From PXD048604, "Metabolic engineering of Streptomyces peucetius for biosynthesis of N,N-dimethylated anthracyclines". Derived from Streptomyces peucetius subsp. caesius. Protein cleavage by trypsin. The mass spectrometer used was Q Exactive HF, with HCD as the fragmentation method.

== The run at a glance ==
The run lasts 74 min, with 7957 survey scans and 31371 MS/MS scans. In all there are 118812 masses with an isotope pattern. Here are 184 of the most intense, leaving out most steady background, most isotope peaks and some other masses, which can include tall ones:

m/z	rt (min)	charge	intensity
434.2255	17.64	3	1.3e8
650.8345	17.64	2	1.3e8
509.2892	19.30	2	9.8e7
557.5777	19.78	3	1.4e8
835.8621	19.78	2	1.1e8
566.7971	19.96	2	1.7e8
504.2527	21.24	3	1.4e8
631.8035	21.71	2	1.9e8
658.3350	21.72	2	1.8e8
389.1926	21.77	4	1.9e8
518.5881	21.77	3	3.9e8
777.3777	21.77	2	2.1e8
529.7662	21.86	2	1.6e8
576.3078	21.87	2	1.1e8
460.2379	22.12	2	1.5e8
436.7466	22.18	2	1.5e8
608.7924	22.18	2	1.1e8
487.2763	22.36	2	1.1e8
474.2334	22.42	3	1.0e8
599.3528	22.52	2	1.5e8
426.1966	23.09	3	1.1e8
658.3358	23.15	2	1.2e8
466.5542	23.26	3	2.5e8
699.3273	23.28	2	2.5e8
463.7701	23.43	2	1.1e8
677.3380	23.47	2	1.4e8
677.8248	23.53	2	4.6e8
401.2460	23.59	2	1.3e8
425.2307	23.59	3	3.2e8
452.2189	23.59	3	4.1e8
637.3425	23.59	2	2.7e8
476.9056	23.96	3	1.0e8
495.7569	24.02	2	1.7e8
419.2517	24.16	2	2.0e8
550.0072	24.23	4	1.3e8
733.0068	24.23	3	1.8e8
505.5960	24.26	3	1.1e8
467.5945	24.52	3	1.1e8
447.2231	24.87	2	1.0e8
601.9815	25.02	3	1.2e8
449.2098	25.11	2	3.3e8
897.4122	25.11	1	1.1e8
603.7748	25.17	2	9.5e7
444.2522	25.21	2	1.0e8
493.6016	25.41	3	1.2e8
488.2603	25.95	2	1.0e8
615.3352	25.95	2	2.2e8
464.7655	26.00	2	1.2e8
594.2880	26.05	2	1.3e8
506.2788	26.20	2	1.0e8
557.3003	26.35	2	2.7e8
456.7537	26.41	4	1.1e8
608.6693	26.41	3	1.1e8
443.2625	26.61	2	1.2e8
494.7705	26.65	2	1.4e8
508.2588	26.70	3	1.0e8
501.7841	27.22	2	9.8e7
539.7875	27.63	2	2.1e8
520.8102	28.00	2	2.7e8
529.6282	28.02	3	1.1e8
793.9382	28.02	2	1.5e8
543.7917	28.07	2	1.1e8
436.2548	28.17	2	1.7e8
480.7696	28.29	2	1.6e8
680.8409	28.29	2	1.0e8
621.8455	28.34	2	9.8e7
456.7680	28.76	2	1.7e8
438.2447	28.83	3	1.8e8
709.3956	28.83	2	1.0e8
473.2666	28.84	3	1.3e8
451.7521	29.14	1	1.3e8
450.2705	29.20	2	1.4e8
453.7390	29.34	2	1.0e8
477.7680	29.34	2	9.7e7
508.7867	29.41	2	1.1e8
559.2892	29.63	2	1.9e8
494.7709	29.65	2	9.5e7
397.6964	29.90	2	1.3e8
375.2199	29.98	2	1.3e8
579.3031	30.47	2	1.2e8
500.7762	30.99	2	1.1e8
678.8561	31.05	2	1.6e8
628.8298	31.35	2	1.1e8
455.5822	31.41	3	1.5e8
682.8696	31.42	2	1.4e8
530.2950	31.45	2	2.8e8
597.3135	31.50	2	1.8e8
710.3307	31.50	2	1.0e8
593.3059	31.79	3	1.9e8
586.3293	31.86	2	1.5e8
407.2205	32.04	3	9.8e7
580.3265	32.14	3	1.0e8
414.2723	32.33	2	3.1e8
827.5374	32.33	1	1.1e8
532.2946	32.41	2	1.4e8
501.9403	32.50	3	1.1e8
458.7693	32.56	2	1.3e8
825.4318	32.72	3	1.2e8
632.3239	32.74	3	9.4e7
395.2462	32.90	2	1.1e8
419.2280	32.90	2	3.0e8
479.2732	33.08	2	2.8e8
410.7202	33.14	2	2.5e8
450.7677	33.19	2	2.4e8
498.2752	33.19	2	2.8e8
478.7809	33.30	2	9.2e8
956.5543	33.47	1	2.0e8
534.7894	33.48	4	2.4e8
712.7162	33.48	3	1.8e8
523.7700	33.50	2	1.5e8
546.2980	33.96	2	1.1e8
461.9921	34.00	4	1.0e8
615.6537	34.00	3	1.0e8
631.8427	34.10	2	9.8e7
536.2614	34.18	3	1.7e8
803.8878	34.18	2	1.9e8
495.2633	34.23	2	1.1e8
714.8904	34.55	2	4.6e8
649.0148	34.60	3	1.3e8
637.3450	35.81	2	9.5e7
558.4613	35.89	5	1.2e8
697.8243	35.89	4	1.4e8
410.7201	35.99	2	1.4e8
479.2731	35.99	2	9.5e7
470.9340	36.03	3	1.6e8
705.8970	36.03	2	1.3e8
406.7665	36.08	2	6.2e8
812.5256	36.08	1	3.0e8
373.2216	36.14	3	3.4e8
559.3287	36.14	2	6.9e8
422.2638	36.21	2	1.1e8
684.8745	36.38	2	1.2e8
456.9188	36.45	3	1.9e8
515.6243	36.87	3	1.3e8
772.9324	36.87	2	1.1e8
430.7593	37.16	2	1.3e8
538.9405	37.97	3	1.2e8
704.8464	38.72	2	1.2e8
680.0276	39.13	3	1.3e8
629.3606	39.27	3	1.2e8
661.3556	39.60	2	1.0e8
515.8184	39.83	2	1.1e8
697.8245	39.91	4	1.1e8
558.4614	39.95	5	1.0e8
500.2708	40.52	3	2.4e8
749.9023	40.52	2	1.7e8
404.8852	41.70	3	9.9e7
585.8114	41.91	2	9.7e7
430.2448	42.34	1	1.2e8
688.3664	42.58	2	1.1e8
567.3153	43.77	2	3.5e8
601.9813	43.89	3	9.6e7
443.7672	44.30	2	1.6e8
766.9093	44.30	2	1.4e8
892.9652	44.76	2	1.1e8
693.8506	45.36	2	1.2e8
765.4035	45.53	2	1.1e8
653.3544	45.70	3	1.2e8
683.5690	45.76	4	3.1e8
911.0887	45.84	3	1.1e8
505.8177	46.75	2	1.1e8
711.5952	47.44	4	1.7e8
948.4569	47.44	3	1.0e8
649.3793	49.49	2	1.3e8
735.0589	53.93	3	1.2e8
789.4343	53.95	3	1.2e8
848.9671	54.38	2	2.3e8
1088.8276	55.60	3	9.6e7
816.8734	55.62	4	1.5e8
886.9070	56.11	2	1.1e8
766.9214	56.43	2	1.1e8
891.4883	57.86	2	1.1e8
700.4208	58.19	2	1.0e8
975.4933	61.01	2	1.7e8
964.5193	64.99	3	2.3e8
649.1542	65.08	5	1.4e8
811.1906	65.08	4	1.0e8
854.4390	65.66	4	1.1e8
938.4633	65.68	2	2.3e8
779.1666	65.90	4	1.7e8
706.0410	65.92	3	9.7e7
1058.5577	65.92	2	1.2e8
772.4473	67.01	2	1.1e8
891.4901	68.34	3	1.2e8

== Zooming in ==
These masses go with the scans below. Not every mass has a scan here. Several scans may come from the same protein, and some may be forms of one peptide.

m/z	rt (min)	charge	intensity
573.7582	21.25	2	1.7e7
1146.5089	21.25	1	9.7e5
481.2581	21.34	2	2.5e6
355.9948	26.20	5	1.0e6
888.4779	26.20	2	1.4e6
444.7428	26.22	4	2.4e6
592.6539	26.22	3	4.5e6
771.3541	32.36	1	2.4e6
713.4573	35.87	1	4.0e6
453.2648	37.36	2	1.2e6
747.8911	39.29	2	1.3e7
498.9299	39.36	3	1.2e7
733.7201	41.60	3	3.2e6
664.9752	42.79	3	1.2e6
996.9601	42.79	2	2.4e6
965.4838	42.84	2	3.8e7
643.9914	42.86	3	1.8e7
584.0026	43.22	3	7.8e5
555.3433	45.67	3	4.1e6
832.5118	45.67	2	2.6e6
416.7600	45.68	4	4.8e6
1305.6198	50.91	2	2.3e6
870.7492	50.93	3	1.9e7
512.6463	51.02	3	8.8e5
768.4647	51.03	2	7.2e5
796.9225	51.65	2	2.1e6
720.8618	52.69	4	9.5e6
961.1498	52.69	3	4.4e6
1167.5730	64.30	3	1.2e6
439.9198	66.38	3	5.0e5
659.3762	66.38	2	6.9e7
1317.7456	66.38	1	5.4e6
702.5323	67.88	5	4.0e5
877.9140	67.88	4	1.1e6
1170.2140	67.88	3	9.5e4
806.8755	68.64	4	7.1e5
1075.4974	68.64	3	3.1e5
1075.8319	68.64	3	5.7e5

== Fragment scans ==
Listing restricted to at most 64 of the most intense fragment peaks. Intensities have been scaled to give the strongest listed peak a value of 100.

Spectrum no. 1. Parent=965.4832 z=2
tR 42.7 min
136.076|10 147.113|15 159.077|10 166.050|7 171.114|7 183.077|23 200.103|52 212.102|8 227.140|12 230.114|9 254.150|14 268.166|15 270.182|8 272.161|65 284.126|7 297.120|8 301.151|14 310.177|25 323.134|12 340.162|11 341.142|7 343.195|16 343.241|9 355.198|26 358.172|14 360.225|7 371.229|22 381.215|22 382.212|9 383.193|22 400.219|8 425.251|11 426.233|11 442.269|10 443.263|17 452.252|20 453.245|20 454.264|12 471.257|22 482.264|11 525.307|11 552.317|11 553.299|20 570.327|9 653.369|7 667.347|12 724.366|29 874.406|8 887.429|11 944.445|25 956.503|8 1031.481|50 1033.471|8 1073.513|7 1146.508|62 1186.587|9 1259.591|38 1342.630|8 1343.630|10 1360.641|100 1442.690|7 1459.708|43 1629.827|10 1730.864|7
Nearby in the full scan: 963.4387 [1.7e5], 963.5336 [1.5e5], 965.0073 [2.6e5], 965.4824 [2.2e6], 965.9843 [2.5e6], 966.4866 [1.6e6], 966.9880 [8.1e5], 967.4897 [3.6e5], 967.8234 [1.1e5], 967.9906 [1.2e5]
Annotated peaks: y1 (147.113); y2 (310.177); y3 (381.215); y4 (452.252); y5 (553.299); y6 (667.347); y7 (724.366); y8 (887.429); y9 (944.445); y10 (1031.481); y11 (1146.508); y12 (1259.591); y13 (1360.641); y14 (1459.708); y16 (1629.827); y17 (1730.864); b2 (200.103); b3 (301.151); b4 (358.172); b5 (471.257); b6 (570.327); y13-H2O (1342.630); y14-NH3 (1442.690); b2-NH3 (183.077); b3-NH3 (284.126); b4-H2O (340.162); b4-NH3 (341.142); b5-H2O (453.245); b6-H2O (552.317); b7-H2O (653.369); a5 (443.263); int TG (159.077); int GL (171.114); int QT-H2O (212.102); int QT (230.114); int TGL-H2O (254.150); int GLV (270.182); int TGL (272.161); int TGLV (371.229); int QTGL (400.219); imm Y (136.076); y13-H2O 13C (1343.630)
Top hit: AQTGLVTLDSGYGNTAAYK
Match probability: 99%
Source protein: Citrate synthase (OGH68_12335, A0ABY6I8L1)

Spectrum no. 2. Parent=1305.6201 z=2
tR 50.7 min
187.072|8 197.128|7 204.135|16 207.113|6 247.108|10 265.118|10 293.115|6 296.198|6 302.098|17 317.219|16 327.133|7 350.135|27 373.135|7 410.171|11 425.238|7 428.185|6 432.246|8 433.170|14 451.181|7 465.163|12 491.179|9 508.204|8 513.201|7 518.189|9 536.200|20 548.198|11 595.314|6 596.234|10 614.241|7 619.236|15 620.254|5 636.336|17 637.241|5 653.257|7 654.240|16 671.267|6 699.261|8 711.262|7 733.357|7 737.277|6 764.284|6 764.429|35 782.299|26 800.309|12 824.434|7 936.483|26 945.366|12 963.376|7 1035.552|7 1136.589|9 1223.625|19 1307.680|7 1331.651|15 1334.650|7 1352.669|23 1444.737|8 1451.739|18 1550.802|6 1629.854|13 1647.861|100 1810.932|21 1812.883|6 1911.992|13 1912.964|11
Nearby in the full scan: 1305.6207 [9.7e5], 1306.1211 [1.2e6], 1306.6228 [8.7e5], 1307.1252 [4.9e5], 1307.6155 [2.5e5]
Annotated peaks: y2 (204.135); y3 (317.219); y4 (432.246); y6 (636.336); y7 (764.429); y9 (936.483); y10 (1035.552); y11 (1136.589); y12 (1223.625); y13 (1352.669); y14 (1451.739); y15 (1550.802); y16 (1647.861); y16^2+ (824.434); y17 (1810.932); y18 (1911.992); b3 (350.135); b5 (536.200); b6 (699.261); b7 (800.309); b8 (963.376); y13-H2O (1334.650); y16-H2O (1629.854); b5-H2O (518.189); b7-H2O (782.299); b8-H2O (945.366); a2 (207.113); a5 (508.204); a6 (671.267); int AD (187.072); int PV (197.128); int YT-H2O (247.108); int YT (265.118); int EY (293.115); int PVV (296.198); int DGE (302.098); int ADGE (373.135); int YTY-H2O (410.171); int PVVE (425.238); int YTY (428.185); int GEYT (451.181); int DGEY (465.163)
Top hit: YADGEYTYPVVESTVGDKGFDIGK
Match probability: 99%
Source protein: Citrate synthase (OGH68_12335, A0ABY6I8L1)

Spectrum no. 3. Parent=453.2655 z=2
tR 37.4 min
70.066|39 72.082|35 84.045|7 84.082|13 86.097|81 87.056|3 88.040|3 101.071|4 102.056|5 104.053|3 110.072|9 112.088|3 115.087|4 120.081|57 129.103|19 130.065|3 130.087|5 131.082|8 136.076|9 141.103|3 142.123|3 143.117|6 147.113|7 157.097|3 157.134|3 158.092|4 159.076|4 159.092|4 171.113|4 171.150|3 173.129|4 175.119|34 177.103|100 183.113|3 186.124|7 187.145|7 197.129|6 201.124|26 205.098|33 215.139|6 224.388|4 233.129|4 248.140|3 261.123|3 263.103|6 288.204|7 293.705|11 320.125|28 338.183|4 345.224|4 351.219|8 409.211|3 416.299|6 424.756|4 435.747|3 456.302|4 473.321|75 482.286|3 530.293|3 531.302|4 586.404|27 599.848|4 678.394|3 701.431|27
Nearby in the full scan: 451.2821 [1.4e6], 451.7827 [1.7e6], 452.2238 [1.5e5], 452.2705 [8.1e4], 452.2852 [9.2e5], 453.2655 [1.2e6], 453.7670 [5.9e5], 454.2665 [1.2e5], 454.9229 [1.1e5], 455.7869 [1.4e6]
Annotated peaks: y1 (175.119); y2 (288.204); y3 (416.299); y4 (473.321); y5 (586.404); y5^2+ (293.705); y6 (701.431); y6^2+ (351.219); y7^2+ (424.756); b2 (205.098); b3 (320.125); y1-NH3 (158.092); a2 (177.103); int IG-CO (143.117); int IG (171.113); int GK (186.124); int FD (263.103); imm K-NH3 (84.082); imm L/I (86.097); imm D (88.040); imm R-NH3 (112.088); imm F (120.081)
Top hit: GFDIGKLR
Match probability: 99%
Source protein: Citrate synthase (OGH68_12335, A0ABY6I8L1)

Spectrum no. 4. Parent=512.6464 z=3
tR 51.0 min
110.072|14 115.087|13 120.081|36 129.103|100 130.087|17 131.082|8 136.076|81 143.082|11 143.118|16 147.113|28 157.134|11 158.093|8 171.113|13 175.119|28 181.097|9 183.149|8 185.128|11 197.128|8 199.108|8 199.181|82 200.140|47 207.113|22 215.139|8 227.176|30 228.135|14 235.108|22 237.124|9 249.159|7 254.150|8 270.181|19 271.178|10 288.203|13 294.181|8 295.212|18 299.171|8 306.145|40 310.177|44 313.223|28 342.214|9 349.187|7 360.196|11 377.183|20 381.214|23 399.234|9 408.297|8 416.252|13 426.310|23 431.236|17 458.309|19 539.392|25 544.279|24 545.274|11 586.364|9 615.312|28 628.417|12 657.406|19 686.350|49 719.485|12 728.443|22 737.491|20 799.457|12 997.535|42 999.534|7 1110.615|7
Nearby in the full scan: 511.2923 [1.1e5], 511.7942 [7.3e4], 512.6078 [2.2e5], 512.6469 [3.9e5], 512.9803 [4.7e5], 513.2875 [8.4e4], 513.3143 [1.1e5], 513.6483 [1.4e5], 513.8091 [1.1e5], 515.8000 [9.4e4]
Annotated peaks: y1 (147.113); y2 (310.177); y3 (381.214); y4 (544.279); y5 (615.312); y6 (686.350); y9 (997.535); y10 (1110.615); b2 (227.176); b4 (426.310); b5 (539.392); b7 (737.491); y1-H2O (129.103); y1-NH3 (130.087); b4-H2O (408.297); b7-H2O (719.485); a2 (199.181); int AA-CO (115.087); int AA (143.082); int LA-CO (157.134); int PT-CO (171.113); int PT-H2O (181.097); int LA (185.128); int TI-H2O (197.128); int PT (199.108); int AK (200.140); int AY-CO (207.113); int TI (215.139); int AY (235.108); int AAY (306.145); int LAK (313.223); int AAYA (377.183); imm Y (136.076)
Top hit: LLAKLPTIAAYAYK
Match probability: 99%
Source protein: Citrate synthase (OGH68_12335, A0ABY6I8L1)

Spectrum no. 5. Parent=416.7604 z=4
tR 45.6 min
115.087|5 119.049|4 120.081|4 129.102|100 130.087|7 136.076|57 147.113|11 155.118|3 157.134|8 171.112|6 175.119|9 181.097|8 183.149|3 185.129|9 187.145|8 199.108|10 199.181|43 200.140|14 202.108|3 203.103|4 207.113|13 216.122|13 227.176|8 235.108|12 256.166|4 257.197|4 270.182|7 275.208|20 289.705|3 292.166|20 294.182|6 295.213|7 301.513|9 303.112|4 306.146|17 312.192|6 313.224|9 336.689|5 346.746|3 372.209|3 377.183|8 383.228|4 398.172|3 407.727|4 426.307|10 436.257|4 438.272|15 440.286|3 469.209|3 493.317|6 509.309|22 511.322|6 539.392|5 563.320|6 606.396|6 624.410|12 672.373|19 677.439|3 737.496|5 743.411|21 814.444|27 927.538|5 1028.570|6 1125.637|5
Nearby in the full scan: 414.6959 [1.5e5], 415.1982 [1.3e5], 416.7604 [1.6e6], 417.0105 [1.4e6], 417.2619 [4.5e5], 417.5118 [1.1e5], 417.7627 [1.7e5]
Against scan 4, this peptide measures about 128.10 Da heavier. Shared peaks include scan 4's b2, b4, b5, b7 and y1. Shifted by that mass: scan 4's y2 to 438.272 (y3 here), y3 to 509.309 (y4 here), y4 to 672.373 (y5 here), y5 to 743.411 (y6 here), y6 to 814.444 (y7 here).
Annotated peaks: y1 (147.113); y2 (275.208); y3 (438.272); y4 (509.309); y5 (672.373); y5^2+ (336.689); y6 (743.411); y6^2+ (372.209); y7 (814.444); y7^2+ (407.727); y8 (927.538); y9 (1028.570); y10 (1125.637); y10^2+ (563.320); b2 (227.176); b4 (426.307); b5 (539.392); b7 (737.496); y1-H2O (129.102); y1-NH3 (130.087); y2-H2O (257.197); a2 (199.181); int LA-CO (157.134); int PT-CO (171.112); int PT-H2O (181.097); int LA (185.129); int PT (199.108); int AK (200.140); int AY-CO (207.113); int AY (235.108); int IAA (256.166); int YK (292.166); int LPT-H2O (294.182); int AAY (306.146); int LPT (312.192); int LAK (313.224); int AAYA (377.183); int PTIA (383.228); int YAY (398.172); int KLPT (440.286); int AYAY (469.209); imm Y (136.076)
Top hit: LLAKLPTIAAYAYKK
Match probability: 99%
Source protein: Citrate synthase (OGH68_12335, A0ABY6I8L1)

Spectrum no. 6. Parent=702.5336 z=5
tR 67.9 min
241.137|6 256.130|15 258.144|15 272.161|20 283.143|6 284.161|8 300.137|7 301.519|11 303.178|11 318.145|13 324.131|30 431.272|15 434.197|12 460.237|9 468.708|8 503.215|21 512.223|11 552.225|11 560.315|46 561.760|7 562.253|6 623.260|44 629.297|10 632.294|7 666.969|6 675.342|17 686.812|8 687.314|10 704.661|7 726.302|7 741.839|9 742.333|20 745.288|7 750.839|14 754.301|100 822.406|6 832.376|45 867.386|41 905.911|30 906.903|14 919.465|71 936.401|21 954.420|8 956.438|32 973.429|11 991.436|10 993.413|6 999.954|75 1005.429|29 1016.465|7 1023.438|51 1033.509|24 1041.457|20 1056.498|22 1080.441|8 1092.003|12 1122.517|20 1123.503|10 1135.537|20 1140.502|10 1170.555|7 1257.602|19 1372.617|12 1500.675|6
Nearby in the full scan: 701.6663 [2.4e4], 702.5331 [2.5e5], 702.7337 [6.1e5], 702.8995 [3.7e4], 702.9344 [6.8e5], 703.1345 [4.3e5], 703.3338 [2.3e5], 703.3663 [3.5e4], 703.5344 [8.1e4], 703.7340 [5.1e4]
Annotated peaks: y2 (303.178); y3 (431.272); y4 (560.315); y5 (675.342); y6 (822.406); y7 (919.465); y7^2+ (460.237); y8 (1033.509); y9 (1170.555); y10 (1257.602); y10^2+ (629.297); y11 (1372.617); y11^2+ (686.812); y12 (1500.675); y12^2+ (750.839); y13^2+ (832.376); y14^2+ (905.911); y15^2+ (956.438); y16^2+ (999.954); y16^3+ (666.969); y17^2+ (1056.498); y17^3+ (704.661); y18^2+ (1092.003); y19^2+ (1135.537); b3 (324.131); b5 (552.225); b6 (623.260); b7 (754.301); b8 (867.386); b8^2+ (434.197); b9 (954.420); b10 (1041.457); b11 (1140.502); y8-NH3 (1016.465); y12-H2O^2+ (741.839); y12-NH3^2+ (742.333); y16-NH3^2+ (991.436); b9-H2O (936.401); b9-H2O^2+ (468.708); b10-H2O (1023.438); b10-H2O^2+ (512.223); b11-H2O (1122.517); b11-H2O^2+ (561.760); a7 (726.302); int EK (258.144); int SAL (272.161); int PMA (300.137); y11^2+ 13C (687.314)
Top hit: DAHPMAMLSSVVSALSTFYQDSHNPFDEKQR
Match probability: 99%
Source protein: Citrate synthase (OGH68_12335, A0ABY6I8L1)

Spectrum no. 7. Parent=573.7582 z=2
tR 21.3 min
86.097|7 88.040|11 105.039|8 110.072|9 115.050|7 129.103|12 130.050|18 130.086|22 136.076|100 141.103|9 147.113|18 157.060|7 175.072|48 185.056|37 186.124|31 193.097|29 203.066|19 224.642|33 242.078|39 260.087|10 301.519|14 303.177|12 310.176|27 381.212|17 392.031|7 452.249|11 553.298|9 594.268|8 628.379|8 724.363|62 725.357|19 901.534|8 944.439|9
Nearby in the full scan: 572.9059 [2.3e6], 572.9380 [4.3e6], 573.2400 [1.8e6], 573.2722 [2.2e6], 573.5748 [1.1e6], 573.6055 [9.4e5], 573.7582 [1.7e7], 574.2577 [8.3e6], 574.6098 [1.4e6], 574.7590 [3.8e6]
Compared with scan 1, the neutral mass is about 783.45 Da lighter. Shared peaks include that scan's y1, y2, y3, y4, y5, y7 and y9.
Annotated peaks: y1 (147.113); y2 (310.176); y3 (381.212); y4 (452.249); y5 (553.298); y7 (724.363); y9 (944.439); b2 (203.066); b3 (260.087); y1-H2O (129.103); y1-NH3 (130.086); b2-H2O (185.056); b3-H2O (242.078); a1 (88.040); a2 (175.072); imm Y (136.076)
Top hit: DSGYGNTAAYK
Match probability: 99%
Source protein: Citrate synthase (OGH68_12335, A0ABY6I8L1)

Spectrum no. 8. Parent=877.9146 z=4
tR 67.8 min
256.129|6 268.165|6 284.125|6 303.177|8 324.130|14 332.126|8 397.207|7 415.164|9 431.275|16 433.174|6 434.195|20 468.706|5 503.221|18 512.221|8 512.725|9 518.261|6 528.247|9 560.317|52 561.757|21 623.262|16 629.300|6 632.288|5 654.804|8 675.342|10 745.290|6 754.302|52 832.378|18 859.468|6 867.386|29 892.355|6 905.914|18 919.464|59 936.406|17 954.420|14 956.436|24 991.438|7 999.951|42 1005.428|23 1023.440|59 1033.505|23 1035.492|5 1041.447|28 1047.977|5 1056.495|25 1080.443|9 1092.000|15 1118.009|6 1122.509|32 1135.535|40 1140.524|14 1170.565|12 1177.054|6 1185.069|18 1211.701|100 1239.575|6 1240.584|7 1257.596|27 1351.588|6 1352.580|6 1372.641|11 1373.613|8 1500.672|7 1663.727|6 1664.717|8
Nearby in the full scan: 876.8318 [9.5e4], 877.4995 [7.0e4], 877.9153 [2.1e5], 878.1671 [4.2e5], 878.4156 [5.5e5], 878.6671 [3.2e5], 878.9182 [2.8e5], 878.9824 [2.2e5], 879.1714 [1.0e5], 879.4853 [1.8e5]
Same neutral mass as scan 6, in a different charge state and at about the same time. Shared peaks include scan 6's y12, y13^2+, y14^2+, y15^2+, y16^2+, y17^2+, y18^2+ and y19^2+.
Annotated peaks: y2 (303.177); y3 (431.275); y4 (560.317); y5 (675.342); y7 (919.464); y8 (1033.505); y9 (1170.565); y10 (1257.596); y10^2+ (629.300); y11 (1372.641); y12 (1500.672); y13 (1663.727); y13^2+ (832.378); y14^2+ (905.914); y15^2+ (956.436); y16^2+ (999.951); y17^2+ (1056.495); y18^2+ (1092.000); y19^2+ (1135.535); y20^2+ (1185.069); b3 (324.130); b6 (623.262); b7 (754.302); b8 (867.386); b8^2+ (434.195); b9 (954.420); b10 (1041.447); b11 (1140.524); b12 (1239.575); y10-NH3 (1240.584); y16-NH3^2+ (991.438); y17-NH3^2+ (1047.977); b9-H2O (936.406); b9-H2O^2+ (468.706); b10-H2O (1023.440); b10-H2O^2+ (512.221); b11-H2O (1122.509); b11-H2O^2+ (561.757); b13-H2O^2+ (654.804); b21-NH3^2+ (1118.009); b10-H2O^2+ 13C (512.725); y13 13C (1664.717)
Top hit: DAHPMAMLSSVVSALSTFYQDSHNPFDEKQR
Match probability: 99%
Source protein: Citrate synthase (OGH68_12335, A0ABY6I8L1)

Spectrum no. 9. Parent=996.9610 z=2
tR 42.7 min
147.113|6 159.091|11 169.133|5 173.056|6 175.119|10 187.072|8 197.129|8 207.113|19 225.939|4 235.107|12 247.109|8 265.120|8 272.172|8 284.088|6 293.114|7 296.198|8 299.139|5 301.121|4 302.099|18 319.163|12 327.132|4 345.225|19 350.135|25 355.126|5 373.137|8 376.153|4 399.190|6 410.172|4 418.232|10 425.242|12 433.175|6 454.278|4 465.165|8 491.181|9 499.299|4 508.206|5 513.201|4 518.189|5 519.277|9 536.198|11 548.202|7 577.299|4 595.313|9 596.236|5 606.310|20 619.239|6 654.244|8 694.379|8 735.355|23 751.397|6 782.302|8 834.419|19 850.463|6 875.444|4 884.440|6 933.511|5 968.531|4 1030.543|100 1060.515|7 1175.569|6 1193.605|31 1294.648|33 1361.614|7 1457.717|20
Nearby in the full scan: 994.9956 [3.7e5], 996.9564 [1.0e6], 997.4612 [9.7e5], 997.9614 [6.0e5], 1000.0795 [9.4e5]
Compared with scan 2, this peptide measures about 617.32 Da lighter. The peaks in common include scan 2's b3 and b5. Shifted by that mass: that scan's y7 to 147.113 (y1 here), y9 to 319.163 (y3 here), y10 to 418.232 (y4 here), y11 to 519.277 (y5 here), y12 to 606.310 (y6 here).
Annotated peaks: y1 (147.113); y3 (319.163); y4 (418.232); y5 (519.277); y6 (606.310); y7 (735.355); y8 (834.419); y10 (1030.543); y11 (1193.605); y12 (1294.648); y13 (1457.717); b2 (235.107); b3 (350.135); b5 (536.198); b5-H2O (518.189); b7-H2O (782.302); a2 (207.113); a5 (508.206); int PV-CO (169.133); int DG (173.056); int AD (187.072); int PV (197.129); int YT-H2O (247.109); int YT (265.120); int DGE-H2O (284.088); int EY (293.114); int PVV (296.198); int DGE (302.099); int ADGE (373.137); int PVVE (425.242); int DGEY (465.165)
Top hit: YADGEYTYPVVESTVGDK
Match probability: 99%
Source protein: Citrate synthase (OGH68_12335, A0ABY6I8L1)

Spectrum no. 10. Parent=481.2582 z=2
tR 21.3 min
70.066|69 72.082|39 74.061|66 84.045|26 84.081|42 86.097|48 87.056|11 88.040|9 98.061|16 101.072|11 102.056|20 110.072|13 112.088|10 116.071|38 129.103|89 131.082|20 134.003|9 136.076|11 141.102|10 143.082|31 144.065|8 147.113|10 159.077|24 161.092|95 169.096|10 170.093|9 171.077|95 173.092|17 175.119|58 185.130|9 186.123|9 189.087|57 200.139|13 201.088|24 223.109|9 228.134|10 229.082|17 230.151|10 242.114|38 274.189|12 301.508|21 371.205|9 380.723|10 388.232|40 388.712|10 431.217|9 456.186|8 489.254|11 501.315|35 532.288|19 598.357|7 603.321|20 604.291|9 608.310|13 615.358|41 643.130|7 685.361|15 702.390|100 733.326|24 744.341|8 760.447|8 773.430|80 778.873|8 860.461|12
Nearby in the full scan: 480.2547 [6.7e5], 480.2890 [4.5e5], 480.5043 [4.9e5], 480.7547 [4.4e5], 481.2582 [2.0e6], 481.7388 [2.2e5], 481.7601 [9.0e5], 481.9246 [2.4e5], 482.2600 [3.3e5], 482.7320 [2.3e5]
Annotated peaks: y1 (175.119); y2 (274.189); y3 (388.232); y4 (501.315); y5 (615.358); y6 (702.390); y7 (773.430); y8 (860.461); b2 (189.087); y3-NH3 (371.205); y6-NH3 (685.361); b2-H2O (171.077); b3-H2O (242.114); a1 (74.061); a2 (161.092); int SA-CO (131.082); int SA (159.077); int NL-CO (200.139); int NL (228.134); imm V (72.082); imm L/I (86.097); imm N (87.056); imm R-NH3 (112.088)
Top hit: TSASNLNVR
Match probability: 99%
Source protein: Tat pathway signal protein (OGH68_16075, A0ABY6I771)

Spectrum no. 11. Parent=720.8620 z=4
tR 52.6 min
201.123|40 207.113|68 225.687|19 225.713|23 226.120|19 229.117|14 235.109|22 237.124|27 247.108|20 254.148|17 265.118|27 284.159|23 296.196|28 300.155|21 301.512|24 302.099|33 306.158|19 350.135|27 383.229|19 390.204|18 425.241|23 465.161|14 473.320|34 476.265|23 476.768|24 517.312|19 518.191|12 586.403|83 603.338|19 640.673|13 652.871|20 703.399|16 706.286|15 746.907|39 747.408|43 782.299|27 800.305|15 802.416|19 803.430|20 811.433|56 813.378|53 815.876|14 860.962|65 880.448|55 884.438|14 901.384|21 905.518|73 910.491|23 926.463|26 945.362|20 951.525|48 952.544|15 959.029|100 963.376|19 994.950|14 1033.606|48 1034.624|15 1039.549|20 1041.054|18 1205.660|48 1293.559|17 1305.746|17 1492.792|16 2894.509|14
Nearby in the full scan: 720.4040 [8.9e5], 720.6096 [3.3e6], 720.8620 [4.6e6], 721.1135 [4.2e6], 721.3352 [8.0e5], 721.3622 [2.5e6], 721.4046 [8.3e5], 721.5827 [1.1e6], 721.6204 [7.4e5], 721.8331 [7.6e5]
Annotated peaks: y4 (473.320); y5 (586.403); y8 (905.518); y9 (1033.606); y9^2+ (517.312); y11 (1205.660); y11^2+ (603.338); y12^2+ (652.871); y13^2+ (703.399); y14 (1492.792); y14^2+ (746.907); y15^2+ (811.433); y16^2+ (860.962); y17^2+ (910.491); y18^2+ (959.029); b2 (235.109); b3 (350.135); b7 (800.305); b8 (963.376); y15-H2O^2+ (802.416); b5-H2O (518.191); b7-H2O (782.299); b8-H2O (945.362); a2 (207.113); int TV (201.123); int VE (229.117); int YT-CO (237.124); int YT-H2O (247.108); int YT (265.118); int PVV (296.196); int DGE (302.099); int PVVE (425.241); int DGEY (465.161); y14^2+ 13C (747.408)
Top hit: YADGEYTYPVVESTVGDKGFDIGKLR as its M+1 isotope
Match probability: 99%
Source protein: Citrate synthase (OGH68_12335, A0ABY6I8L1)

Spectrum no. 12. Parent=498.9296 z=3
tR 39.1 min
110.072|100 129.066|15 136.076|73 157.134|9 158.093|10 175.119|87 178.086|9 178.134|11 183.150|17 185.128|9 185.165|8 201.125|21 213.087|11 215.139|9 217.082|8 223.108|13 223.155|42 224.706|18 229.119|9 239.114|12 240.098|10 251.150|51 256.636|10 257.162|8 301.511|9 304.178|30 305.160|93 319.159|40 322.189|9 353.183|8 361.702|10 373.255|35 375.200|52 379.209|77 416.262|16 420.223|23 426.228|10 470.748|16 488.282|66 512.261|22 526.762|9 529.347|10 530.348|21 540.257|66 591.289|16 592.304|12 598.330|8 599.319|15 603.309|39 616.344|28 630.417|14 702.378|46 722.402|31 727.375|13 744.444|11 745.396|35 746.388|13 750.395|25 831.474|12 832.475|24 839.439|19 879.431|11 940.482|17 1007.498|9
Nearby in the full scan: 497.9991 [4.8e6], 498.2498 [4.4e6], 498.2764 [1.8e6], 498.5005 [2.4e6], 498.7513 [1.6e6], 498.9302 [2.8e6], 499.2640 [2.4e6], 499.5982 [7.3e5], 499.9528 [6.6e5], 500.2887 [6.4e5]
Annotated peaks: y1 (175.119); y3 (375.200); y4 (488.282); y5 (616.344); b4 (540.257); b5^2+ (319.159); b6 (750.395); b7 (879.431); b8 (1007.498); y1-NH3 (158.093); y5-H2O (598.330); y5-NH3 (599.319); y6-H2O (727.375); a4 (512.261); a6 (722.402); imm Y (136.076)
Top hit: YRGYPIEQLAER
Match probability: 99%
Source protein: Citrate synthase (OGH68_12335, A0ABY6I8L1)
Probable second peptide in the scan: HLAGPDTDLETHVDDVVR, charge 4, m/z 498.00; its peaks: b2 (251.150); b3 (322.189); y3 (373.255); b4 (379.209); b6 (591.289); y5 (603.309); y6 (702.378); y7 (839.439); y8 (940.482)

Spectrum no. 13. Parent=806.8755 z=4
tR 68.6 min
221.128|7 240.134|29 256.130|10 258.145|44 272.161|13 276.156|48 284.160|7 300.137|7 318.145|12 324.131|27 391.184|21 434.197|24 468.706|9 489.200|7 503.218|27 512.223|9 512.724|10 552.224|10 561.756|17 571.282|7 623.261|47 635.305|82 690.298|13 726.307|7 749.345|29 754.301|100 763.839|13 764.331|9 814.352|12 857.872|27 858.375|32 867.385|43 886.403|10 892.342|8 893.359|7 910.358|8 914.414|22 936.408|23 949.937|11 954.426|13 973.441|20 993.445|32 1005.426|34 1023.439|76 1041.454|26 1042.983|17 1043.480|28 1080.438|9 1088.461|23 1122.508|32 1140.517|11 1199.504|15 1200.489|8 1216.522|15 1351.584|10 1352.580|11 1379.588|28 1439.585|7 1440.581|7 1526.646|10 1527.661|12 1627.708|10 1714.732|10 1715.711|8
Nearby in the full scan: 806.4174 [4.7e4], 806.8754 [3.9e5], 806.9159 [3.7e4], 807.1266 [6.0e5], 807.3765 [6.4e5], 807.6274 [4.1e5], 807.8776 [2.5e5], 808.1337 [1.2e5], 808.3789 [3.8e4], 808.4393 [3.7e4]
Relative to scan 8, this peptide measures about 284.16 Da lighter. The peaks in common include that scan's b3, b6, b7, b8, b8^2+, b9, b10 and b11. Shifted by that mass: that scan's y4 to 276.156 (y2 here), y5 to 391.184 (y3 here), y7 to 635.305 (y5 here), y8 to 749.345 (y6 here), y9 to 886.403 (y7 here).
Annotated peaks: y2 (276.156); y3 (391.184); y5 (635.305); y6 (749.345); y7 (886.403); y8 (973.441); y9 (1088.461); y10 (1216.522); y11 (1379.588); y11^2+ (690.298); y12 (1526.646); y12^2+ (763.839); y13 (1627.708); y13^2+ (814.352); y14 (1714.732); y14^2+ (857.872); y15^2+ (914.414); y16^2+ (949.937); y17^2+ (993.445); y18^2+ (1042.983); b3 (324.131); b5 (552.224); b6 (623.261); b7 (754.301); b8 (867.385); b8^2+ (434.197); b9 (954.426); b10 (1041.454); b11 (1140.517); y2-H2O (258.145); y10-NH3 (1199.504); b9-H2O (936.408); b9-H2O^2+ (468.706); b10-H2O (1023.439); b10-H2O^2+ (512.223); b11-H2O (1122.508); b11-H2O^2+ (561.756); a7 (726.307); int SAL (272.161); int PMA (300.137); int PFDE (489.200); b10-H2O^2+ 13C (512.724); y14^2+ 13C (858.375); y18^2+ 13C (1043.480); y12 13C (1527.661)
Top hit: DAHPMAMLSSVVSALSTFYQDSHNPFDEK
Match probability: 99%
Source protein: Citrate synthase (OGH68_12335, A0ABY6I8L1)

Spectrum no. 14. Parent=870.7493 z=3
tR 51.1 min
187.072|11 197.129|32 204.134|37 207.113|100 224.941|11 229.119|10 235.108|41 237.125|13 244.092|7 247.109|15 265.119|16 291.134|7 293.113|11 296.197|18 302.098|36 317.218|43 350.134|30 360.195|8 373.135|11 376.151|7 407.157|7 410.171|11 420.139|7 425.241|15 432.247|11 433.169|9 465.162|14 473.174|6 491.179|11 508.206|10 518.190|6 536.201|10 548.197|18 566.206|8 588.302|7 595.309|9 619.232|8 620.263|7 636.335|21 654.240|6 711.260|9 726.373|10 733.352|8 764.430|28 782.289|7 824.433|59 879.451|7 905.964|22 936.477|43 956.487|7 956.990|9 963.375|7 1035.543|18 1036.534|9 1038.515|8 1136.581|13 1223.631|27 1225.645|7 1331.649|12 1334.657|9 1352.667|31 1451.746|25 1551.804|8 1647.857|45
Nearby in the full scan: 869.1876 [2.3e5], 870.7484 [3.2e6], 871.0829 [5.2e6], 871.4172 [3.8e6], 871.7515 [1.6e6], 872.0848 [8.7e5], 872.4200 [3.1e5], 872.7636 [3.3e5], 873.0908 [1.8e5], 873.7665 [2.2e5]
The same neutral mass as scan 2, in a different charge state and at about the same time. Recurring here: that scan's y7, y9, y10, y12, y13, y14, y16 and y16^2+.
Annotated peaks: y2 (204.134); y3 (317.218); y4 (432.247); y6 (636.335); y7 (764.430); y8 (879.451); y9 (936.477); y10 (1035.543); y12 (1223.631); y13 (1352.667); y14 (1451.746); y14^2+ (726.373); y16 (1647.857); y16^2+ (824.433); y17^2+ (905.964); y18^2+ (956.487); b2 (235.108); b3 (350.134); b4 (407.157); b5 (536.201); b8 (963.375); y13-H2O (1334.657); b5-H2O (518.190); a2 (207.113); a5 (508.206); int AD (187.072); int PV (197.129); int VE (229.119); int YT-CO (237.125); int ADG (244.092); int YT-H2O (247.109); int YT (265.119); int EY (293.113); int PVV (296.197); int DGE (302.098); int YPV (360.195); int ADGE (373.135); int PVVE (425.241); int DGEY (465.162); y18^2+ 13C (956.990)
Top hit: YADGEYTYPVVESTVGDKGFDIGK
Match probability: 99%
Source protein: Citrate synthase (OGH68_12335, A0ABY6I8L1)

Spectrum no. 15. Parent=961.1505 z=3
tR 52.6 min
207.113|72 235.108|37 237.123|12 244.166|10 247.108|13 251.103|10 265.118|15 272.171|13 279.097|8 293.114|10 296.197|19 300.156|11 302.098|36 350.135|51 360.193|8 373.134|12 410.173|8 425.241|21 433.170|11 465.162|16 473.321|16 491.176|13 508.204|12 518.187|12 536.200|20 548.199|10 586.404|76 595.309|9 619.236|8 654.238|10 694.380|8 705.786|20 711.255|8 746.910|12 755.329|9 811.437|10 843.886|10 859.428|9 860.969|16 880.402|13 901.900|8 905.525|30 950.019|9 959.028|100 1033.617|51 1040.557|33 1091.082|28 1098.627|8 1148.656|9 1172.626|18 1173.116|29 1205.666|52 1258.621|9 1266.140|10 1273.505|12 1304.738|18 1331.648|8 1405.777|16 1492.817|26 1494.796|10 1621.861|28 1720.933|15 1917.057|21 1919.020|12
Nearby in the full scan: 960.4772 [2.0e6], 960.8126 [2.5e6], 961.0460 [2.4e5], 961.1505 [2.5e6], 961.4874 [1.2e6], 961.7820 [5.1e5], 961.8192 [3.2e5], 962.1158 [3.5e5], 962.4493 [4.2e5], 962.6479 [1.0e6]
Annotated peaks: y4 (473.321); y5 (586.404); y8 (905.525); y9 (1033.617); y10 (1148.656); y11 (1205.666); y12 (1304.738); y13 (1405.777); y14 (1492.817); y14^2+ (746.910); y15 (1621.861); y15^2+ (811.437); y16 (1720.933); y16^2+ (860.969); y18 (1917.057); y18^2+ (959.028); y19^2+ (1040.557); y20^2+ (1091.082); y21^2+ (1172.626); b2 (235.108); b3 (350.135); b5 (536.200); y18-H2O^2+ (950.019); b5-H2O (518.187); a2 (207.113); a5 (508.204); int YT-CO (237.123); int YT-H2O (247.108); int YT (265.118); int EY (293.114); int PVV (296.197); int DGE (302.098); int YPV (360.193); int ADGE (373.134); int PVVE (425.241); int DGEY (465.162)
Top hit: YADGEYTYPVVESTVGDKGFDIGKLR as its M+2 isotope
Match probability: 99%
Source protein: Citrate synthase (OGH68_12335, A0ABY6I8L1)

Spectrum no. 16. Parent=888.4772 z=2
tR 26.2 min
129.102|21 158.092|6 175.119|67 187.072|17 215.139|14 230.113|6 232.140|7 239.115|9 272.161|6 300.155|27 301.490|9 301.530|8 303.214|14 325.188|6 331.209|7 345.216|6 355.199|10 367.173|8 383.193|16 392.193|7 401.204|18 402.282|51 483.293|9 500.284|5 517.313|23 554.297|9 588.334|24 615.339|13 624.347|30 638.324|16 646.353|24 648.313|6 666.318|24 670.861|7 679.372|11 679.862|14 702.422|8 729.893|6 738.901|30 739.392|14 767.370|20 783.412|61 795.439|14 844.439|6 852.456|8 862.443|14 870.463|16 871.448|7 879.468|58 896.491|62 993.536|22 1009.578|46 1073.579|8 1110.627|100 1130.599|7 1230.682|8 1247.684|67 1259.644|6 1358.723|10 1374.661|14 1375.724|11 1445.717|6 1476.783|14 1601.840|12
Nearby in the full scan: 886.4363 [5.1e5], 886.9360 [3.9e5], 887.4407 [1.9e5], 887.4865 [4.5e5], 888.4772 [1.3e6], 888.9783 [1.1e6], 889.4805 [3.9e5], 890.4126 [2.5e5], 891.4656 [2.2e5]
Annotated peaks: y1 (175.119); y2 (303.214); y3 (402.282); y4 (517.313); y5 (646.353); y6 (783.412); y7 (896.491); y8 (1009.578); y9 (1110.627); y10 (1247.684); y10^2+ (624.347); y12 (1476.783); y12^2+ (738.901); y13^2+ (795.439); b2 (187.072); b3 (300.155); b4 (401.204); b6 (666.318); b7 (767.370); b9 (993.536); b10 (1130.599); b11 (1259.644); b12 (1374.661); b14 (1601.840); y1-NH3 (158.092); y4-NH3 (500.284); y10-H2O^2+ (615.339); y11-NH3 (1358.723); y11-H2O^2+ (679.372); y11-NH3^2+ (679.862); y12-H2O^2+ (729.893); b4-H2O (383.193); b6-H2O (648.313); b8-H2O (862.443); a3 (272.161); a6 (638.324); precursor-H2O^2+ (879.468); int IT (215.139); int TQ (230.113); int HT (239.115); int TQH (367.173)
Top hit: GEITQHTLLHEDVKR
Match probability: 99%
Source protein: Citrate synthase (OGH68_12335, A0ABY6I8L1)

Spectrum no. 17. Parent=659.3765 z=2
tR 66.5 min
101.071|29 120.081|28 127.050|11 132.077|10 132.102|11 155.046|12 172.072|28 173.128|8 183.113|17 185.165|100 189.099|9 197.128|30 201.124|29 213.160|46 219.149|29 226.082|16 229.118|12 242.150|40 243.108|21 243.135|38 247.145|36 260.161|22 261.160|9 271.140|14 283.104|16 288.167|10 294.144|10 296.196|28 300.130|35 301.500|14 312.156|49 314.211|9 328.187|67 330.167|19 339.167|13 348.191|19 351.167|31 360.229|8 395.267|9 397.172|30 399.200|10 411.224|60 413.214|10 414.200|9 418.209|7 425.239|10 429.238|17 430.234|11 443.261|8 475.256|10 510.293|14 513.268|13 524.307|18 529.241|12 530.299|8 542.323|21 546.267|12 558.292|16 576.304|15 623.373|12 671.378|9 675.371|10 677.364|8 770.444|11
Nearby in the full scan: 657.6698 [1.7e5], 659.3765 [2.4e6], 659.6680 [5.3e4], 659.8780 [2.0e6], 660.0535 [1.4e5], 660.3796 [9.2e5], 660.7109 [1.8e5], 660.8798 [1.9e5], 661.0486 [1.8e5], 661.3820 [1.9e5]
Annotated peaks: y1 (132.102); y2 (260.161); y5 (530.299); y6 (677.364); b2 (213.160); b3 (328.187); b5 (542.323); y2-H2O (242.150); y2-NH3 (243.135); y4-H2O (413.214); y4-NH3 (414.200); y5-NH3 (513.268); b5-H2O (524.307); b6-H2O (623.373); b7-H2O (770.444); a2 (185.165); int VGN (271.140); int GNQ (300.130); int DLT-H2O (312.156); int DLT (330.167); int TVF (348.191); int VGNQ (399.200); int FVGN (418.209); int VDLT (429.238); imm Q (101.071); imm F (120.081)
Top hit: LVDLTVFVGNQL
Match probability: 98%

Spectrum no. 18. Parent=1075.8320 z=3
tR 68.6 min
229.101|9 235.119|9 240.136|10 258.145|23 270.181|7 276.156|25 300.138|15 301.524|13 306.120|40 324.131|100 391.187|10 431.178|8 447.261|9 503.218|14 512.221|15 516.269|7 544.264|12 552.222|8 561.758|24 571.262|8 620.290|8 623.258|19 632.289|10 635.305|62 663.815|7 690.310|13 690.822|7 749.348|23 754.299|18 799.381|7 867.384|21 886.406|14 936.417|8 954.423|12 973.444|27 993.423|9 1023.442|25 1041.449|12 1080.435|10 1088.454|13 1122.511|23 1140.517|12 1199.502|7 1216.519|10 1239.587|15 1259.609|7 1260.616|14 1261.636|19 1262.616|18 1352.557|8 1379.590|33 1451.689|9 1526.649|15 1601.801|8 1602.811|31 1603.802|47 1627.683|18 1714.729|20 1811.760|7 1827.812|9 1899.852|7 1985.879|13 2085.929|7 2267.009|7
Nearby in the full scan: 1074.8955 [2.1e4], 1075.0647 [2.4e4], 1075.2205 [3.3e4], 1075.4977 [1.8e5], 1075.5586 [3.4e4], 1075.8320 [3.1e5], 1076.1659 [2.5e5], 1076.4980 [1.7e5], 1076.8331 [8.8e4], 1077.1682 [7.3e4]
Annotated peaks: y2 (276.156); y3 (391.187); y5 (635.305); y6 (749.348); y7 (886.406); y8 (973.444); y9 (1088.454); y10 (1216.519); y11 (1379.590); y12 (1526.649); y13 (1627.683); y14 (1714.729); y15 (1827.812); y17 (1985.879); b3 (324.131); b5 (552.222); b6 (623.258); b7 (754.299); b8 (867.384); b9 (954.423); b10 (1041.449); b11 (1140.517); b12 (1239.587); b12^2+ (620.290); b13^2+ (663.815); b16^2+ (799.381); y2-H2O (258.145); y10-NH3 (1199.502); b3-H2O (306.120); b9-H2O (936.417); b10-H2O (1023.442); b10-H2O^2+ (512.221); b11-H2O (1122.511); b11-H2O^2+ (561.758); int PM (229.101); int HP (235.119); int PMA (300.138); int PMAM (431.178); int PMAML (544.264)
Top hit: DAHPMAMLSSVVSALSTFYQDSHNPFDEK as its M+1 isotope
Match probability: 99%
Source protein: Citrate synthase (OGH68_12335, A0ABY6I8L1)

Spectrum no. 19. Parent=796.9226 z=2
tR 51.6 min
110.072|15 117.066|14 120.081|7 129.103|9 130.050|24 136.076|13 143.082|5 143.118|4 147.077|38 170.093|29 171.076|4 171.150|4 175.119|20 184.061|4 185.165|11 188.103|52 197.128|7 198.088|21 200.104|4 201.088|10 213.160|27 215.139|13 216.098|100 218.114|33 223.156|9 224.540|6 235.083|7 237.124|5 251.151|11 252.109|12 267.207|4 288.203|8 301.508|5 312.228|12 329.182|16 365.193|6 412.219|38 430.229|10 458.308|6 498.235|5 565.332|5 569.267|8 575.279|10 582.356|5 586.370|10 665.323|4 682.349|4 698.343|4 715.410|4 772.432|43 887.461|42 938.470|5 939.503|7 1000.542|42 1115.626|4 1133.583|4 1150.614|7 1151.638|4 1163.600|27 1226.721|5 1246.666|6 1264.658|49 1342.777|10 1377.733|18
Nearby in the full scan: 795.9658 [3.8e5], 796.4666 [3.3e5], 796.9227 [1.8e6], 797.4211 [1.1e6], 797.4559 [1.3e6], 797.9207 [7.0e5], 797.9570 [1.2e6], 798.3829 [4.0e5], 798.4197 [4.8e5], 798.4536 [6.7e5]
Annotated peaks: y1 (175.119); y2 (288.203); y4 (458.308); y5 (586.370); y6 (715.410); y7 (772.432); y8 (887.461); y9 (1000.542); y10 (1163.600); y11 (1264.658); y12 (1377.733); b2 (216.098); b3 (329.182); b4 (430.229); b2-H2O (198.088); b4-H2O (412.219); b5-H2O (575.279); a1 (117.066); a2 (188.103); int IT-H2O (197.128); int IT (215.139); imm Y (136.076)
Top hit: [Carbamidomethyl]-SAITYLDGEQGILR
Match probability: 70%
Source protein: Citrate synthase (OGH68_12335, A0ABY6I8L1), if the peptide is right

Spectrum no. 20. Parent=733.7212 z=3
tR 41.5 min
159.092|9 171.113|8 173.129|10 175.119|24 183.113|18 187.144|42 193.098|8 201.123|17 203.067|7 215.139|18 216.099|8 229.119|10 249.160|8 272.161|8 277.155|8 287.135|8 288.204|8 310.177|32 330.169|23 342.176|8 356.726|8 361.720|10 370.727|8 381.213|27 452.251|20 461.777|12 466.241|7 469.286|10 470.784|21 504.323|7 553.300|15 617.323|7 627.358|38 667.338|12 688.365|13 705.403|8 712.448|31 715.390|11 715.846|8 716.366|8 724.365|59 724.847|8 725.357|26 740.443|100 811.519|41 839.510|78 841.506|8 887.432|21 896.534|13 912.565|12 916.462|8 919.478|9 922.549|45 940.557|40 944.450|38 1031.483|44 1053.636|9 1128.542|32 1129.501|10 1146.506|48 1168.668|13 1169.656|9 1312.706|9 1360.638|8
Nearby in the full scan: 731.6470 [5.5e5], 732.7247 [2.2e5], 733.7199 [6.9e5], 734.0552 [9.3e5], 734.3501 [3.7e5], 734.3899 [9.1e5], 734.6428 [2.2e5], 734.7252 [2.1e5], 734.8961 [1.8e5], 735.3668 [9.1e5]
Against scan 1, the neutral mass is about 269.19 Da heavier. The peaks in common include that scan's y5, y6, y7, y8, y9, y10, y11 and y13. Shifted by that mass: that scan's b2 to 469.286 (b4 here), b4 to 627.358 (b6 here), b5 to 740.443 (b7 here), b6 to 839.510 (b8 here).
Annotated peaks: y2 (310.177); y3 (381.213); y4 (452.251); y5 (553.300); y5^2+ (277.155); y6 (667.338); y7 (724.365); y8 (887.432); y9 (944.450); y10 (1031.483); y11 (1146.506); y13 (1360.638); b4 (469.286); b6 (627.358); b7 (740.443); b7^2+ (370.727); b8 (839.510); b9 (940.557); b9^2+ (470.784); b10 (1053.636); b11 (1168.668); b13 (1312.706); b7-H2O^2+ (361.720); b9-H2O (922.549); b9-H2O^2+ (461.777); a7 (712.448); a8 (811.519); a9 (912.565); int GL (171.113); int VT-CO (173.129); int VT-H2O (183.113); int TL-CO (187.144); int VT (201.123); int DS (203.067); int TL (215.139); int NT (216.099); int LD (229.119); int TGL (272.161); int QTG (287.135); int TLD (330.169)
Top hit: LRAQTGLVTLDSGYGNTAAYK
Match probability: 99%
Source protein: Citrate synthase (OGH68_12335, A0ABY6I8L1)

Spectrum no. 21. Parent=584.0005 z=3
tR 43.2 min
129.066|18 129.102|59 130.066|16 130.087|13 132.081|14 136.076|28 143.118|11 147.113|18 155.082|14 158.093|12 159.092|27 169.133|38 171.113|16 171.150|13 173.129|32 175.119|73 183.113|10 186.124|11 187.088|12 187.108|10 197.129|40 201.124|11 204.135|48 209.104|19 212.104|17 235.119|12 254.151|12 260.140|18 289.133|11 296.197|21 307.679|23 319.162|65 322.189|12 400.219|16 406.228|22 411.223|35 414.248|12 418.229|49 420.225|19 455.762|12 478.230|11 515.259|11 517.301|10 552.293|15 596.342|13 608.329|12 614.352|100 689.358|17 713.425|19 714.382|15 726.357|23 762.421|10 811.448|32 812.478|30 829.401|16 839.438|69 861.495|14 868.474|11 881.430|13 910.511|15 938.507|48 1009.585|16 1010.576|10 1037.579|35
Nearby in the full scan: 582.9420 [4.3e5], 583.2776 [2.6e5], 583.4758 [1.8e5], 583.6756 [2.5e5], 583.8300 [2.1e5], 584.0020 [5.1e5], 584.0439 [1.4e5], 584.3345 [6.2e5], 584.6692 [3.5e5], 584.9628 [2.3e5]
Annotated peaks: y1 (147.113); y2 (204.135); y3 (319.162); y4 (418.229); y5 (517.301); y6 (614.352); y6^2+ (307.679); y7 (713.425); y8 (812.478); b2 (129.066); b5 (515.259); b7 (726.357); b8 (839.438); b8^2+ (420.225); b9 (938.507); b10 (1037.579); y1-H2O (129.102); y1-NH3 (130.087); y2-H2O (186.124); y2-NH3 (187.108); y4-H2O (400.219); b8-H2O^2+ (411.223); a8 (811.448); a9 (910.511); a10 (1009.585); int VP-CO (169.133); int VP (197.129); int PN (212.104); int VVP (296.197)
Top hit: AGETRPNLVVVPVVN[Deamidated]GK
Match probability: 99%
Source protein: Tat pathway signal protein (OGH68_16075, A0ABY6I771)

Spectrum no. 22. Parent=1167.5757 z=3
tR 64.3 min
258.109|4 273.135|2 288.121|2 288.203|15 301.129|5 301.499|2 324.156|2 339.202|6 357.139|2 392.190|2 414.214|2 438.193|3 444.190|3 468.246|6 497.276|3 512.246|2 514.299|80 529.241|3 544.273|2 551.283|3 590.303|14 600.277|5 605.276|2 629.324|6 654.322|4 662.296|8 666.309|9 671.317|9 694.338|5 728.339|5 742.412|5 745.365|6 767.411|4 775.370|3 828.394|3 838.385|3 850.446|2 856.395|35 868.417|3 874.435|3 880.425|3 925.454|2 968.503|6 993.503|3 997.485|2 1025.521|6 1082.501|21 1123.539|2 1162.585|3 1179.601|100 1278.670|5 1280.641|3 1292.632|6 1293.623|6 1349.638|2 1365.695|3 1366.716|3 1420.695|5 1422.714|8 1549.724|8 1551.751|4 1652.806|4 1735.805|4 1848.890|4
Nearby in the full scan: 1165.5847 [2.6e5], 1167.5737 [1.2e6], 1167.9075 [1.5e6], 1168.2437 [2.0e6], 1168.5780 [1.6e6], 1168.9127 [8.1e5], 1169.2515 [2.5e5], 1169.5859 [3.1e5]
Annotated peaks: y2 (288.203); y4 (514.299); y5 (629.324); y6 (742.412); y8 (968.503); y9 (1025.521); y11 (1179.601); y11^2+ (590.303); y12 (1278.670); y13 (1365.695); y14 (1422.714); y15 (1551.751); y16 (1652.806); b2 (301.129); b3 (414.214); b4 (529.241); b5 (600.277); b6 (671.317); b7 (728.339); b8 (856.395); b10 (1082.501); b12 (1292.632); b13 (1420.695); b14 (1549.724); b14^2+ (775.370); b15 (1735.805); b15^2+ (868.417); b16 (1848.890); y4-NH3 (497.276); y11-NH3 (1162.585); y17-H2O^2+ (874.435); b8-H2O (838.385); a2 (273.135); a8 (828.394); int QE (258.109); int TEG (288.121); int PEP (324.156); int PIQ (339.202); int QEW (444.190); int EPIQ (468.246); int PGGPEL (551.283); int PIQEW (654.322); int PEPIQE (694.338); int PIQEWL (767.411)
Top hit: HYIDAAGQPEPIQEWLTEGSVPGGPELDPELR
Match probability: 99%

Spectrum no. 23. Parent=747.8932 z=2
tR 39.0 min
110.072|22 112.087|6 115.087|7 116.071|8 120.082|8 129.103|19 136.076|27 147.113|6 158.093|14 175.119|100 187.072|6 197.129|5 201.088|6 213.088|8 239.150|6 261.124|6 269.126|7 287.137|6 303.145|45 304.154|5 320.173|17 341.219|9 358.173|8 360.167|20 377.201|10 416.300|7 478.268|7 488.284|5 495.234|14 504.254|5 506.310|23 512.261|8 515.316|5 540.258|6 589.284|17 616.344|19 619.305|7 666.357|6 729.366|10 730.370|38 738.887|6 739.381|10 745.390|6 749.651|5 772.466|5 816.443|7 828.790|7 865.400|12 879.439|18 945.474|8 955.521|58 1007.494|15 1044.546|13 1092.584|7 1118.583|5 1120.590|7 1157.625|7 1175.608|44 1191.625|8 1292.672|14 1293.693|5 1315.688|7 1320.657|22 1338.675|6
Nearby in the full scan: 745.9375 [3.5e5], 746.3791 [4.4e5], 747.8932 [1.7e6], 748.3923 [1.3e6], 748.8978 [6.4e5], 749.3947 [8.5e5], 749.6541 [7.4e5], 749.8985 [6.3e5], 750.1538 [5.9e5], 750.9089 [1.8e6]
Same neutral mass as scan 12, at another charge and at about the same time. Shared peaks include scan 12's b4, b7, b8, y1, y4 and y5.
Annotated peaks: y1 (175.119); y4 (488.284); y5 (616.344); y6 (745.390); y8 (955.521); y8^2+ (478.268); y9 (1118.583); y10 (1175.608); y11^2+ (666.357); b2 (320.173); b4 (540.258); b7 (879.439); b8 (1007.494); b8^2+ (504.254); b9 (1120.590); b10 (1191.625); b11 (1320.657); y1-NH3 (158.093); y2-NH3 (287.137); y3-NH3 (358.173); b2-NH3 (303.145); b3-NH3 (360.167); b5-H2O (619.305); a4 (512.261); a9 (1092.584); a11 (1292.672); precursor-H2O^2+ (738.887); precursor-NH3^2+ (739.381); int AE (201.088); int YP (261.124); imm R-NH3 (112.087); imm Y (136.076)
Top hit: YRGYPIEQLAER
Match probability: 99%
Source protein: Citrate synthase (OGH68_12335, A0ABY6I8L1)

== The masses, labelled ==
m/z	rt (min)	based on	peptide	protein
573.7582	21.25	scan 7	DSGYGNTAAYK	Citrate synthase (A0ABY6I8L1)
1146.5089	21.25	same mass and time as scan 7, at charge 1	DSGYGNTAAYK	Citrate synthase (A0ABY6I8L1)
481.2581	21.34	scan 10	TSASNLNVR	Tat pathway signal protein (A0ABY6I771)
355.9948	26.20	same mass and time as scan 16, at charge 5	GEITQHTLLHEDVKR	Citrate synthase (A0ABY6I8L1)
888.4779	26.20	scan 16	GEITQHTLLHEDVKR	Citrate synthase (A0ABY6I8L1)
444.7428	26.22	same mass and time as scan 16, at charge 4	GEITQHTLLHEDVKR	Citrate synthase (A0ABY6I8L1)
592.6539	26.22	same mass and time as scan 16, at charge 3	GEITQHTLLHEDVKR	Citrate synthase (A0ABY6I8L1)
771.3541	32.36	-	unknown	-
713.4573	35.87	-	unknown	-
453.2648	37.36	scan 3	GFDIGKLR	Citrate synthase (A0ABY6I8L1)
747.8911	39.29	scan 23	YRGYPIEQLAER	Citrate synthase (A0ABY6I8L1)
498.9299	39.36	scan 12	YRGYPIEQLAER	Citrate synthase (A0ABY6I8L1)
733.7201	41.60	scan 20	LRAQTGLVTLDSGYGNTAAYK	Citrate synthase (A0ABY6I8L1)
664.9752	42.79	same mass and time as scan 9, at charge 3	YADGEYTYPVVESTVGDK	Citrate synthase (A0ABY6I8L1)
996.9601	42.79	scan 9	YADGEYTYPVVESTVGDK	Citrate synthase (A0ABY6I8L1)
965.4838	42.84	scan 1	AQTGLVTLDSGYGNTAAYK	Citrate synthase (A0ABY6I8L1)
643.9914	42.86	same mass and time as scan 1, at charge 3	AQTGLVTLDSGYGNTAAYK	Citrate synthase (A0ABY6I8L1)
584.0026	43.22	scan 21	AGETRPNLVVVPVVN[Deamidated]GK	Tat pathway signal protein (A0ABY6I771)
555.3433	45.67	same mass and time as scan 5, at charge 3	LLAKLPTIAAYAYKK	Citrate synthase (A0ABY6I8L1)
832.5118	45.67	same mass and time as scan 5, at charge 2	LLAKLPTIAAYAYKK	Citrate synthase (A0ABY6I8L1)
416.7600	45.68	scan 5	LLAKLPTIAAYAYKK	Citrate synthase (A0ABY6I8L1)
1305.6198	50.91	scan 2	YADGEYTYPVVESTVGDKGFDIGK	Citrate synthase (A0ABY6I8L1)
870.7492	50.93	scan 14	YADGEYTYPVVESTVGDKGFDIGK	Citrate synthase (A0ABY6I8L1)
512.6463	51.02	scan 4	LLAKLPTIAAYAYK	Citrate synthase (A0ABY6I8L1)
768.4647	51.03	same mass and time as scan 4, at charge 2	LLAKLPTIAAYAYK	Citrate synthase (A0ABY6I8L1)
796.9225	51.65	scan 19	[Carbamidomethyl]-SAITYLDGEQGILR (uncertain)	Citrate synthase (A0ABY6I8L1), if the peptide is right
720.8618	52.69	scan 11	YADGEYTYPVVESTVGDKGFDIGKLR as its M+1 isotope	Citrate synthase (A0ABY6I8L1)
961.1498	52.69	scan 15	YADGEYTYPVVESTVGDKGFDIGKLR as its M+2 isotope	Citrate synthase (A0ABY6I8L1)
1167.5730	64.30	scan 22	HYIDAAGQPEPIQEWLTEGSVPGGPELDPELR	-
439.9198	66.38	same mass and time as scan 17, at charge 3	LVDLTVFVGNQL	-
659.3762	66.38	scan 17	LVDLTVFVGNQL	-
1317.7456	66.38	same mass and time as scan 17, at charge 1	LVDLTVFVGNQL	-
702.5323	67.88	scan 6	DAHPMAMLSSVVSALSTFYQDSHNPFDEKQR	Citrate synthase (A0ABY6I8L1)
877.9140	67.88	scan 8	DAHPMAMLSSVVSALSTFYQDSHNPFDEKQR	Citrate synthase (A0ABY6I8L1)
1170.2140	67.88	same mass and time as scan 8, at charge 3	DAHPMAMLSSVVSALSTFYQDSHNPFDEKQR	Citrate synthase (A0ABY6I8L1)
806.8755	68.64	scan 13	DAHPMAMLSSVVSALSTFYQDSHNPFDEK	Citrate synthase (A0ABY6I8L1)
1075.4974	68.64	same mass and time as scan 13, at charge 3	DAHPMAMLSSVVSALSTFYQDSHNPFDEK	Citrate synthase (A0ABY6I8L1)
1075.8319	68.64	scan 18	DAHPMAMLSSVVSALSTFYQDSHNPFDEK as its M+1 isotope	Citrate synthase (A0ABY6I8L1)

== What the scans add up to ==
- Scans 1, 2, 3, 4, 5, 6, 7, 8, 9, 11, 12, 13, 14, 15, 16, 18, 20 and 23: 13 peptides of Citrate synthase (OGH68_12335, A0ABY6I8L1). These scans cover residues 10-54, 69-80, 106-120, 128-158 and 165-179 of its 429 residues. Scan 19 may belong here too.
- Scans 10 and 21: 2 peptides of Tat pathway signal protein (OGH68_16075, A0ABY6I771). These scans cover residues 950-975 of its 1247 residues.